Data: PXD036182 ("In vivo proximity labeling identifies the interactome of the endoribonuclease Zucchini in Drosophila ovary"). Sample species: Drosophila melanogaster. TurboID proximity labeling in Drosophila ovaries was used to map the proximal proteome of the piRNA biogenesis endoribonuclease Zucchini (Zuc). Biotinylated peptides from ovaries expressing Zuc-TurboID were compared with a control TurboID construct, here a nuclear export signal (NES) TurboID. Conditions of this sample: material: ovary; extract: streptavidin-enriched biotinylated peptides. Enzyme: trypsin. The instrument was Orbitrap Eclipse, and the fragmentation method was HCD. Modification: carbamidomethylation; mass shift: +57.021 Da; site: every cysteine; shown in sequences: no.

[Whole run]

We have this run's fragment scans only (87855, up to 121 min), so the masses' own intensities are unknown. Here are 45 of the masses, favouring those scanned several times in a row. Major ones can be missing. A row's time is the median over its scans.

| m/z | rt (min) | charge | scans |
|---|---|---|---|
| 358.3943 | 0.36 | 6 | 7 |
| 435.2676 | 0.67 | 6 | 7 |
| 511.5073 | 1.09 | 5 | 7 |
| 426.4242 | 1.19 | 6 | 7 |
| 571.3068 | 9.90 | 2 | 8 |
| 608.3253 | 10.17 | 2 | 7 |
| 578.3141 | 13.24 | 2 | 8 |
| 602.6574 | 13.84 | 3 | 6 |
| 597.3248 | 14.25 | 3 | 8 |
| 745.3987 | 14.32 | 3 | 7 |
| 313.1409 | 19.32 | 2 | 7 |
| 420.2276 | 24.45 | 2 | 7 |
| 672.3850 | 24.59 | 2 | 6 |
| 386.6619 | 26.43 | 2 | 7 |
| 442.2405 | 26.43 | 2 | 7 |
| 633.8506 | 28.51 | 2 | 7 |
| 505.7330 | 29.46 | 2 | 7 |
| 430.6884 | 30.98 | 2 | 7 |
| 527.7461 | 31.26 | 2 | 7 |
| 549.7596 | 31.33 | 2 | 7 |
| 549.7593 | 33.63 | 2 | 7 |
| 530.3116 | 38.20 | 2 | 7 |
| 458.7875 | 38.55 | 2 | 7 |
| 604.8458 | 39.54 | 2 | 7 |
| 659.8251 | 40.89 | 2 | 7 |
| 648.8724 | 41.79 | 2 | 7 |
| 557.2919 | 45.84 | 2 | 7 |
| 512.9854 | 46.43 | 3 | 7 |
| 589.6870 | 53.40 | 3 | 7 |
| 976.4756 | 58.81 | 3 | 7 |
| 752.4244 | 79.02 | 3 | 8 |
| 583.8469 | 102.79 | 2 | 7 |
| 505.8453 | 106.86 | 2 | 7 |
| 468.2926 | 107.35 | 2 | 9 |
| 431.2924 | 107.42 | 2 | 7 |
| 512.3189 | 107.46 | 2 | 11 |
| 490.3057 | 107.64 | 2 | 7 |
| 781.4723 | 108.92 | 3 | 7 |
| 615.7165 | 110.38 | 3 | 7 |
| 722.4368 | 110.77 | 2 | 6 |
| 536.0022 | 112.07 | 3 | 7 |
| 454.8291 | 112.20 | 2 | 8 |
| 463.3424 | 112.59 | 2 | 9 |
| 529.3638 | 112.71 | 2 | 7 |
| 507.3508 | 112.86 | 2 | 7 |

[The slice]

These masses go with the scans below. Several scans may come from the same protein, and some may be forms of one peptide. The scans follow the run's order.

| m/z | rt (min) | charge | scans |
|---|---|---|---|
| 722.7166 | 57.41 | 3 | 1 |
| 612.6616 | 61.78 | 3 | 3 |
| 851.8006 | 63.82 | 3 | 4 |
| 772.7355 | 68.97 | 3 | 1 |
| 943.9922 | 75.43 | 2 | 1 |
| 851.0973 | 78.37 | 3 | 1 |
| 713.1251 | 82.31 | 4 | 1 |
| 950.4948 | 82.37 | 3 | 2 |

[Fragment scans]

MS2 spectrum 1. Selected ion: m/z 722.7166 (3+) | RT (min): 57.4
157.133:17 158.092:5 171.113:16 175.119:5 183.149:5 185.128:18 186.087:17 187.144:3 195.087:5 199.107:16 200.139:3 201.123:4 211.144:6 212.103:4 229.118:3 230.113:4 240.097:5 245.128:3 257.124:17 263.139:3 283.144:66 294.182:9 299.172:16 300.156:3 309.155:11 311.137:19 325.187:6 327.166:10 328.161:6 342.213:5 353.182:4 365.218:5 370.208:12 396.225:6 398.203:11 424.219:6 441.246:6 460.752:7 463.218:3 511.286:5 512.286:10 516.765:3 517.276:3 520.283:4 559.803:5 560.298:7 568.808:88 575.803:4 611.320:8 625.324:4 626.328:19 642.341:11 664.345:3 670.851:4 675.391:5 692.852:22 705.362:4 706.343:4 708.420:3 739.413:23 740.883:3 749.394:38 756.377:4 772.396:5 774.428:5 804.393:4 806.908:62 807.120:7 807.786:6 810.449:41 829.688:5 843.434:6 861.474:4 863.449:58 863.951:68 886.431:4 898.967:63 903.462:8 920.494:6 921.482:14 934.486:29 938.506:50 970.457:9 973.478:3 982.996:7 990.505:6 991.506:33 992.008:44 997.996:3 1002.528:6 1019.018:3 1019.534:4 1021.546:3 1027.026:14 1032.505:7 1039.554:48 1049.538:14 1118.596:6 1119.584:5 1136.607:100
Best candidate: LANAAIDIYAMVVTQSRSSR - very high, 99%
Protein: Very long-chain specific acyl-CoA dehydrogenase, mitochondrial (CG7461-RB, C9QPI7)
Fragment matches: a2 (157.133), y1-NH3 (158.092), y1 (175.119), b2 (185.128), ANA internal (257.124), b3 (299.172), AID internal (300.156), ANAA internal (328.161), a4 (342.213), b4-NH3 (353.182), b4 (370.208), b5-NH3 (424.219), b5 (441.246), y8++ (460.752), DIYA internal (463.218), y10++ (575.803), y11++ (611.320), y12++ (692.852), y13-NH3++ (740.883), y13++ (749.394), y7-NH3 (804.393), y14++ (806.908), y15++ (863.449), y15++ isotope (863.951), y16++ (898.967), y8-NH3 (903.462), y8 (920.494), y17++ (934.486), y18-NH3++ (982.996), y18++ (991.506), y18++ isotope (992.008), y9-NH3 (1002.528), y19++ (1027.026)

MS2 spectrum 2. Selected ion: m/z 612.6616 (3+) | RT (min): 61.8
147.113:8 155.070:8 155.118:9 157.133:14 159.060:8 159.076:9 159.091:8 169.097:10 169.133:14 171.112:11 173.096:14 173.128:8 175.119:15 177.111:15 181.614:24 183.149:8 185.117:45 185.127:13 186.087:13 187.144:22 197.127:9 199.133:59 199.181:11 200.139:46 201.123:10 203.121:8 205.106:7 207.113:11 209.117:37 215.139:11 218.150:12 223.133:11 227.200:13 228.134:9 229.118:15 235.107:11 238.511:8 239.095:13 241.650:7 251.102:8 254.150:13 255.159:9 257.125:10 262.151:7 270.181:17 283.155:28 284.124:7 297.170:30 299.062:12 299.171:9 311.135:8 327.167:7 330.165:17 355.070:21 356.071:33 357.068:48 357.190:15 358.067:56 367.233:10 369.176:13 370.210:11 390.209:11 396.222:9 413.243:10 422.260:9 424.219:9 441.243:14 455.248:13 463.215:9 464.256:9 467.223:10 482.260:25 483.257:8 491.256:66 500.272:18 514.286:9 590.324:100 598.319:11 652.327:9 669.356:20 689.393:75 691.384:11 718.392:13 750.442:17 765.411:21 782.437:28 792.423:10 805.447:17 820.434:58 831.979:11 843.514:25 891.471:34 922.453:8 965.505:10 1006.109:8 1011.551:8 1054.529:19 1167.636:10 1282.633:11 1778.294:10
Compared with scan 1, the neutral mass is about 330.16 Da lighter. Shared peaks include that scan's b2, b3, b4, b5 and y1. Shifted by that mass: scan 1's y8 to 590.324 (y5 here).
Best candidate: LANAAIDIYAMVVTQSR - very high, 99%
Protein: Very long-chain specific acyl-CoA dehydrogenase, mitochondrial (CG7461-RB, C9QPI7)
Fragment matches: a2 (157.133), y1 (175.119), b2 (185.127), ANA internal (257.125), y2 (262.151), b3 (299.171), b4 (370.210), y3 (390.209), b5-NH3 (424.219), b5 (441.243), DIYA internal (463.215), y4 (491.256), y5 (590.324), b7-NH3 (652.327), b7 (669.356), y6 (689.393), b8-NH3 (765.411), b8 (782.437), y7 (820.434), y8 (891.471), y9 (1054.529), y11 (1282.633)

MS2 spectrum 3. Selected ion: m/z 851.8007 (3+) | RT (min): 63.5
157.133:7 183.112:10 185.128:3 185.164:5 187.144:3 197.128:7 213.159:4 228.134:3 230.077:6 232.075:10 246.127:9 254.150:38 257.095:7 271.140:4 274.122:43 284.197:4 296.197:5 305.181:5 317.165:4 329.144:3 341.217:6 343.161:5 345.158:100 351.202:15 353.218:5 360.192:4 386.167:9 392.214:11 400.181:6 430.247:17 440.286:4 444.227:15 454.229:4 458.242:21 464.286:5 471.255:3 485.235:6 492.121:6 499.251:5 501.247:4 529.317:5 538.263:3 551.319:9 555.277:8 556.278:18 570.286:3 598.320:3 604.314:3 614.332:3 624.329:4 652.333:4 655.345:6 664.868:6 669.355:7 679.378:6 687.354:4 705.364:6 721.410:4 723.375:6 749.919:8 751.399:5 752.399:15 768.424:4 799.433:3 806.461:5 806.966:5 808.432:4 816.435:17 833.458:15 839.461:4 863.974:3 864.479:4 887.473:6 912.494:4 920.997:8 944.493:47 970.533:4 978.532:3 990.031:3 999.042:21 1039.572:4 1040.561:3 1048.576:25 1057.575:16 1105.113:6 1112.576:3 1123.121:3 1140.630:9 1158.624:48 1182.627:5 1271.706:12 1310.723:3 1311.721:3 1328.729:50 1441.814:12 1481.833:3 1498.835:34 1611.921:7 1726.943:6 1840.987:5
Best candidate: LCAIVGVNDLGLGITIGAHQSIGFK - very high, 99%
Protein: Very long-chain specific acyl-CoA dehydrogenase, mitochondrial (CG7461-RB, C9QPI7)
Fragment matches: AI-CO internal (157.133), AI internal (185.128), IV-CO internal (185.164), IV internal (213.159), GLG internal (228.134), ND internal (230.077), CA internal (232.075), a2 (246.127), GVN internal (271.140), b2 (274.122), AIV internal (284.197), a3 (317.165), VND internal (329.144), AIVG internal (341.217), NDL internal (343.161), b3 (345.158), y3 (351.202), GVND internal (386.167), NDLG internal (400.181), a4 (430.247), CAIV internal (444.227), b4 (458.242), y4 (464.286), y5 (551.319), b6 (614.332), y13++ (664.868), y6 (679.378), y14++ (721.410), y15++ (749.919), y16++ (806.461), y16++ isotope (806.966), y7 (816.435), y17++ (863.974), y17++ isotope (864.479), y8 (887.473), y18++ (920.997), y9 (944.493), y19++ (970.533), y20-H2O++ (990.031), y20++ (999.042), y10-H2O (1039.572), y21++ (1048.576), y10 (1057.575), y22++ (1105.113), b11 (1112.576), y23++ (1140.630), y11 (1158.624), y12 (1271.706), y13-H2O (1310.723), y13-H2O isotope (1311.721), y13 (1328.729), y14 (1441.814), y15 (1498.835), y16 (1611.921), y17 (1726.943), y18 (1840.987)

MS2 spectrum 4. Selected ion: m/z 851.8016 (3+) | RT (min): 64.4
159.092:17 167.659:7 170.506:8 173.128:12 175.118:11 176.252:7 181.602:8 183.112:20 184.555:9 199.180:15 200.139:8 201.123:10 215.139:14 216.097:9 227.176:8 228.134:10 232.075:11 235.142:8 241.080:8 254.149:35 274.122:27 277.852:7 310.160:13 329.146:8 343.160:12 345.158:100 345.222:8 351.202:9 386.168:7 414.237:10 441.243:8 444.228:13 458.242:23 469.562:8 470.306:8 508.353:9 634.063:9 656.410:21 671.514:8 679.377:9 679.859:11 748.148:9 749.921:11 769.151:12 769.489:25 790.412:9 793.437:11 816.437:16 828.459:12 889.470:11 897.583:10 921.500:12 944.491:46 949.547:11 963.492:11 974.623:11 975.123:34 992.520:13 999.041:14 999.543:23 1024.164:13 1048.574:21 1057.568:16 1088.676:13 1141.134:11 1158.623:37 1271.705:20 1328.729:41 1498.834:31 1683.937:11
The same precursor as scan 3. Recurring here: scan 3's y10, y11, y12, y13, y15, y15++, y20++ and y21++.
Best candidate: LCAIVGVNDLGLGITIGAHQSIGFK - very high, 99%
Protein: Very long-chain specific acyl-CoA dehydrogenase, mitochondrial (CG7461-RB, C9QPI7)
Fragment matches: GLG internal (228.134), b2 (274.122), VND internal (329.146), NDL internal (343.160), b3 (345.158), y3 (351.202), GVND internal (386.168), CAIV internal (444.228), b4 (458.242), y6 (679.377), y15++ (749.921), y7 (816.437), y9 (944.491), y20++ (999.041), y20++ isotope (999.543), y21++ (1048.574), y10 (1057.568), y11 (1158.623), y12 (1271.705), y13 (1328.729), y15 (1498.834)

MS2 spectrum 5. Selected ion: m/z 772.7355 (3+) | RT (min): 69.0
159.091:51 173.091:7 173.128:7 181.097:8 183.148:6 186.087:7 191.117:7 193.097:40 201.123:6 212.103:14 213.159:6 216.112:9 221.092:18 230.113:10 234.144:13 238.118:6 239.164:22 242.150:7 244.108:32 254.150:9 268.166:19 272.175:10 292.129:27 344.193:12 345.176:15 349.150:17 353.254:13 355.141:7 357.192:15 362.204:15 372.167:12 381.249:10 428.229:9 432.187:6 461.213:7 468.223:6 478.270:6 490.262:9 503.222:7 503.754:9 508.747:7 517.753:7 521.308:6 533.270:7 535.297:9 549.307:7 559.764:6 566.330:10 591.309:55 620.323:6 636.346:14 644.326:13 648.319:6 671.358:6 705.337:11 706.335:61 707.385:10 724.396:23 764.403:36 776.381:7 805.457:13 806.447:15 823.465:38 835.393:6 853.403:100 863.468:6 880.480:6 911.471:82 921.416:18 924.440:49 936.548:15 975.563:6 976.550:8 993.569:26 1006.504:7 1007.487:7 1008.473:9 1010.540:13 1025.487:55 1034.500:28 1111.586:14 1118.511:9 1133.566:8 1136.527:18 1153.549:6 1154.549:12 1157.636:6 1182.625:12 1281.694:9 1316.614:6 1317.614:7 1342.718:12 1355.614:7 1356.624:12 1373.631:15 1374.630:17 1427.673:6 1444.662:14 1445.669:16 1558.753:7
Best candidate: GTGGRSSFNGIVATVFGATGFVGR at M+1 - high, 90%
Protein: NADH dehydrogenase [ubiquinone] 1 alpha subcomplex subunit 9, mitochondrial (CG6020-RA, A0A024E3A5)
Fragment matches: b10++ (461.213), b11-H2O++ (508.747), b11++ (517.753), y5 (535.297), y6 (636.346), b14-H2O++ (644.326), y7 (707.385), y8 (764.403), y9 (911.471), b10 (921.416), a11 (1006.504), y10 (1010.540), b11 (1034.500), y11 (1111.586), b12 (1133.566), y12 (1182.625), y13 (1281.694)

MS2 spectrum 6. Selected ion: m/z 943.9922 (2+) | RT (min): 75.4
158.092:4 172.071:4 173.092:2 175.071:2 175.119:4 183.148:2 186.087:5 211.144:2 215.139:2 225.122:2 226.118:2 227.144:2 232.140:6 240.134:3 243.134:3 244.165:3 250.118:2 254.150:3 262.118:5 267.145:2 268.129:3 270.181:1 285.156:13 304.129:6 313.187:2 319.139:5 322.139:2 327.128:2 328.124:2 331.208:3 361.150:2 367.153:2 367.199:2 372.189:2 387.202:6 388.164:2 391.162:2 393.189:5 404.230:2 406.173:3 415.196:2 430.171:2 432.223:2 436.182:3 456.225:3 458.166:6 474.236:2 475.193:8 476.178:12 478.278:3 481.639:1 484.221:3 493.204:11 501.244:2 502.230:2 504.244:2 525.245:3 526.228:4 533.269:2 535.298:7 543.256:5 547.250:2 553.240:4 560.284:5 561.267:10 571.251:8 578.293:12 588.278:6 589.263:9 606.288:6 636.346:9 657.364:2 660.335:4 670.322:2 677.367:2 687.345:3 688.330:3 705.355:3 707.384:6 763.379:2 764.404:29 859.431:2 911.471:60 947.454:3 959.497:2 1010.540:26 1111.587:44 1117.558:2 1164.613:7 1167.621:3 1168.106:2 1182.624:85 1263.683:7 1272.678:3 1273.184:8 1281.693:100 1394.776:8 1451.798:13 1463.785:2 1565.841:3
Best candidate: SSFNGIVATVFGATGFVGR - very high, 99%
Protein: NADH dehydrogenase [ubiquinone] 1 alpha subcomplex subunit 9, mitochondrial (CG6020-RA, A0A024E3A5)
Fragment matches: y1-NH3 (158.092), NG internal (172.071), AT internal (173.092), b2 (175.071), y1 (175.119), y2 (232.140), FN internal (262.118), GIV internal (270.181), NGI internal (285.156), b3-H2O (304.129), FNG internal (319.139), b3 (322.139), y3 (331.208), SFNG internal (406.173), FNGI internal (432.223), b4 (436.182), b5-H2O (475.193), b5-NH3 (476.178), y4 (478.278), b5 (493.204), y5 (535.298), a6 (578.293), b6-H2O (588.278), b6-NH3 (589.263), b6 (606.288), y6 (636.346), b7-H2O (687.345), b7-NH3 (688.330), b7 (705.355), y7 (707.384), y8 (764.404), b9-H2O (859.431), y9 (911.471), y10 (1010.540), y11 (1111.587), y12-H2O (1164.613), y12 (1182.624), y13-H2O (1263.683), y13 (1281.693), y14 (1394.776), y15 (1451.798), y16 (1565.841)

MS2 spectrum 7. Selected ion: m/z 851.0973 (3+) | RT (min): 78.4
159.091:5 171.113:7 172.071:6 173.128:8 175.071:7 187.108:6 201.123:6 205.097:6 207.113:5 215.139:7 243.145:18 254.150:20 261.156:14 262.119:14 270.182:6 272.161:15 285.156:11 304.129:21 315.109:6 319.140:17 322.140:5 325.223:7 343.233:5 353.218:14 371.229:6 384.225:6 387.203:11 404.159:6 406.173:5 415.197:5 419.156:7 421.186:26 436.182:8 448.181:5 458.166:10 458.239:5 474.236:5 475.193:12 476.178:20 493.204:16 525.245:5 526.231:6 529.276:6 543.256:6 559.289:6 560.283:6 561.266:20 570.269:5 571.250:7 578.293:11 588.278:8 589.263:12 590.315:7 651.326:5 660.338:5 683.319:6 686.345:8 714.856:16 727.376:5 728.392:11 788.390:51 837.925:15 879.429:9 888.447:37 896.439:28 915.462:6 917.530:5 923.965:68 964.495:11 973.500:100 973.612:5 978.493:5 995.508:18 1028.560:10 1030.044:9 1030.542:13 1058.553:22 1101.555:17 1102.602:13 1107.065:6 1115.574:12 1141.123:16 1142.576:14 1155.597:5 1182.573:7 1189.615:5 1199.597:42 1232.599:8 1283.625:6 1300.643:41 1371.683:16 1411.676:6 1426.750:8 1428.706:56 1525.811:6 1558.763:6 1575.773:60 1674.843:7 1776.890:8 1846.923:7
Relative to scan 6, this peptide measures about 664.30 Da heavier. Recurring here: that scan's b2, b3, b4 and b5. Moved by the same mass: scan 6's y2 to 896.439 (y7 here), y3 to 995.508 (y8 here), y4 to 1142.576 (y9 here), y5 to 1199.597 (y10 here), y6 to 1300.643 (y11 here).
Best candidate: SSFNGIVATVFGATGFVGRYVCNK - very high, 99%
Protein: NADH dehydrogenase [ubiquinone] 1 alpha subcomplex subunit 9, mitochondrial (CG6020-RA, A0A024E3A5)
Fragment matches: GI internal (171.113), NG internal (172.071), TV-CO internal (173.128), b2 (175.071), TV internal (201.123), FG internal (205.097), y2-H2O (243.145), VAT-H2O internal (254.150), y2 (261.156), FN internal (262.119), GIV internal (270.182), VAT internal (272.161), NGI internal (285.156), b3-H2O (304.129), FNG internal (319.140), b3 (322.140), VATV internal (371.229), NGIV internal (384.225), y3-NH3 (404.159), SFNG internal (406.173), b4-NH3 (419.156), y3 (421.186), b4 (436.182), b5-H2O (475.193), b5-NH3 (476.178), b5 (493.204), b6-H2O (588.278), b6-NH3 (589.263), y5 (683.319), y12++ (686.345), y13++ (714.856), y14++ (788.390), y15++ (837.925), y16++ (888.447), y7 (896.439), y17-NH3++ (915.462), y17++ (923.965), y18-H2O++ (964.495), y18++ (973.500), y8 (995.508), y19++ (1030.044), y19++ isotope (1030.542), y20++ (1058.553), y21-NH3++ (1107.065), y21++ (1115.574), y9 (1142.576), y10-NH3 (1182.573), y10 (1199.597), y11-NH3 (1283.625), y11 (1300.643), y12 (1371.683), y13-NH3 (1411.676), y13 (1428.706), y14 (1575.773), y15 (1674.843), y17 (1846.923)

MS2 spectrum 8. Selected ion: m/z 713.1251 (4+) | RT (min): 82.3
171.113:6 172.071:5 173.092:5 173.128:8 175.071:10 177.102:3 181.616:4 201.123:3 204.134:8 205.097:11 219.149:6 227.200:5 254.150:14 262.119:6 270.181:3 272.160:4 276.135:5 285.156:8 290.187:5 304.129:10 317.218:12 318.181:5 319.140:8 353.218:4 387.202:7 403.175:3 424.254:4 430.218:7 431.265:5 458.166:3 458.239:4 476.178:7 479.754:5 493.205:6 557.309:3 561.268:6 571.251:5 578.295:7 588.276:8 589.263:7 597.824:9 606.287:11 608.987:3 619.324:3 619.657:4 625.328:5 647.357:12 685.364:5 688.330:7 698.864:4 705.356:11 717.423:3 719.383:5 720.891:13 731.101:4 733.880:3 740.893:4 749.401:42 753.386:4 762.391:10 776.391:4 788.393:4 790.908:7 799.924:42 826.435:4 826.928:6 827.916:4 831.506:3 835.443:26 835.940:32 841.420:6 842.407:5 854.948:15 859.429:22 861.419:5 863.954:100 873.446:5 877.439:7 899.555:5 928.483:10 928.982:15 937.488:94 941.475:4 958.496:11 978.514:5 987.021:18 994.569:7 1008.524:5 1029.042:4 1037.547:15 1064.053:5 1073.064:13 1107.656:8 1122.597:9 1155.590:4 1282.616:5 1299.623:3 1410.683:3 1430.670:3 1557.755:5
Compared with scan 7, the neutral mass is about 298.20 Da heavier. The peaks in common include that scan's b2 and b5. Moved by the same mass, divided by the ion's charge: scan 7's y3 to 719.383 (y6 here), y12++ to 835.443 (y15++ here), y13++ to 863.954 (y16++ here), y14++ to 937.488 (y17++ here), y15++ to 987.021 (y18++ here).
Best candidate: SSFNGIVATVFGATGFVGRYVCNKLGK - very high, 99%
Protein: NADH dehydrogenase [ubiquinone] 1 alpha subcomplex subunit 9, mitochondrial (CG6020-RA, A0A024E3A5)
Fragment matches: GI internal (171.113), NG internal (172.071), AT internal (173.092), TV-CO internal (173.128), b2 (175.071), FG-CO internal (177.102), TV internal (201.123), y2 (204.134), FG internal (205.097), VAT-H2O internal (254.150), FN internal (262.119), GIV internal (270.181), VAT internal (272.160), FGA internal (276.135), NGI internal (285.156), b3-H2O (304.129), y3 (317.218), FNG internal (319.140), CNK internal (403.175), b5-NH3 (476.178), b5 (493.205), a6 (578.295), b6-H2O (588.276), b6-NH3 (589.263), y10++ (597.824), b6 (606.287), y17+++ (625.328), y11++ (647.357), b7-NH3 (688.330), b7 (705.356), y6 (719.383), y12++ (720.891), y13-NH3++ (740.893), y13++ (749.401), b8 (776.391), y14++ (799.924), y15-H2O++ (826.435), y15-NH3++ (826.928), y15++ (835.443), y15++ isotope (835.940), y16-H2O++ (854.948), b9-H2O (859.429), y16++ (863.954), b9 (877.439), y17-H2O++ (928.483), y17-NH3++ (928.982), y17++ (937.488), b10-H2O (958.496), y18-NH3++ (978.514), y18++ (987.021), y19-NH3++ (1029.042), y19++ (1037.547), y20-H2O++ (1064.053), y20++ (1073.064), y21++ (1122.597)

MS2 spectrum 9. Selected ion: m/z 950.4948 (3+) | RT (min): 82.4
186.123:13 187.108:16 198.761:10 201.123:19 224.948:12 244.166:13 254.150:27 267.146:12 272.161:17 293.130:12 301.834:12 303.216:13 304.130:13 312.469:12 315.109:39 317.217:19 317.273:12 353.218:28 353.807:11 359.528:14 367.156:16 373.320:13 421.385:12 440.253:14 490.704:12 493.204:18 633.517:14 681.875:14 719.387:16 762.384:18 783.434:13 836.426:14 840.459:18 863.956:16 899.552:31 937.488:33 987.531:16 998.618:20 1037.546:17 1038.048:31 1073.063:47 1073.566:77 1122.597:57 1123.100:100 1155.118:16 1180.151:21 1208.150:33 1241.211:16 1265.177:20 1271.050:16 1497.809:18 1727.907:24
The same neutral mass as scan 8, at another charge and at about the same time. The peaks in common include scan 8's b5, y3, y6, y16++, y17++, y19++, y20++ and y21++.
Best candidate: SSFNGIVATVFGATGFVGRYVCNKLGK - high, 90%
Protein: NADH dehydrogenase [ubiquinone] 1 alpha subcomplex subunit 9, mitochondrial (CG6020-RA, A0A024E3A5)
Fragment matches: y2-H2O (186.123), y2-NH3 (187.108), VAT-H2O internal (254.150), VAT internal (272.161), b3-H2O (304.130), y3 (317.217), b5 (493.204), y6 (719.387), y16++ (863.956), y17++ (937.488), y19++ (1037.546), y19++ isotope (1038.048), y20++ (1073.063), y20++ isotope (1073.566), y21++ (1122.597), y21++ isotope (1123.100), y13 (1497.809)

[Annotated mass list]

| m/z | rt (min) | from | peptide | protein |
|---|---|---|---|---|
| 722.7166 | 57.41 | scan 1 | LANAAIDIYAMVVTQSRSSR | Very long-chain specific acyl-CoA dehydrogenase, mitochondrial (C9QPI7) |
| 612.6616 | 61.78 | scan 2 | LANAAIDIYAMVVTQSR | Very long-chain specific acyl-CoA dehydrogenase, mitochondrial (C9QPI7) |
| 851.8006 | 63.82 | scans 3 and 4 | LCAIVGVNDLGLGITIGAHQSIGFK | Very long-chain specific acyl-CoA dehydrogenase, mitochondrial (C9QPI7) |
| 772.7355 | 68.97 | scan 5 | GTGGRSSFNGIVATVFGATGFVGR at M+1 | NADH dehydrogenase [ubiquinone] 1 alpha subcomplex subunit 9, mitochondrial (A0A024E3A5) |
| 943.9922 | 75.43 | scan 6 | SSFNGIVATVFGATGFVGR | NADH dehydrogenase [ubiquinone] 1 alpha subcomplex subunit 9, mitochondrial (A0A024E3A5) |
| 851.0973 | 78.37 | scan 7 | SSFNGIVATVFGATGFVGRYVCNK | NADH dehydrogenase [ubiquinone] 1 alpha subcomplex subunit 9, mitochondrial (A0A024E3A5) |
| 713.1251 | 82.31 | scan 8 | SSFNGIVATVFGATGFVGRYVCNKLGK | NADH dehydrogenase [ubiquinone] 1 alpha subcomplex subunit 9, mitochondrial (A0A024E3A5) |
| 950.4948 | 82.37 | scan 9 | SSFNGIVATVFGATGFVGRYVCNKLGK | NADH dehydrogenase [ubiquinone] 1 alpha subcomplex subunit 9, mitochondrial (A0A024E3A5) |

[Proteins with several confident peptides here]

- Scans 1, 2, 3 and 4: 3 peptides of Very long-chain specific acyl-CoA dehydrogenase, mitochondrial (CG7461-RB, C9QPI7). These scans cover residues 153-177 and 557-576 of its 644 residues.
- Scans 5, 6, 7, 8 and 9: 4 peptides of NADH dehydrogenase [ubiquinone] 1 alpha subcomplex subunit 9, mitochondrial (CG6020-RA, A0A024E3A5). These scans cover residues 54-85 of its 416 residues.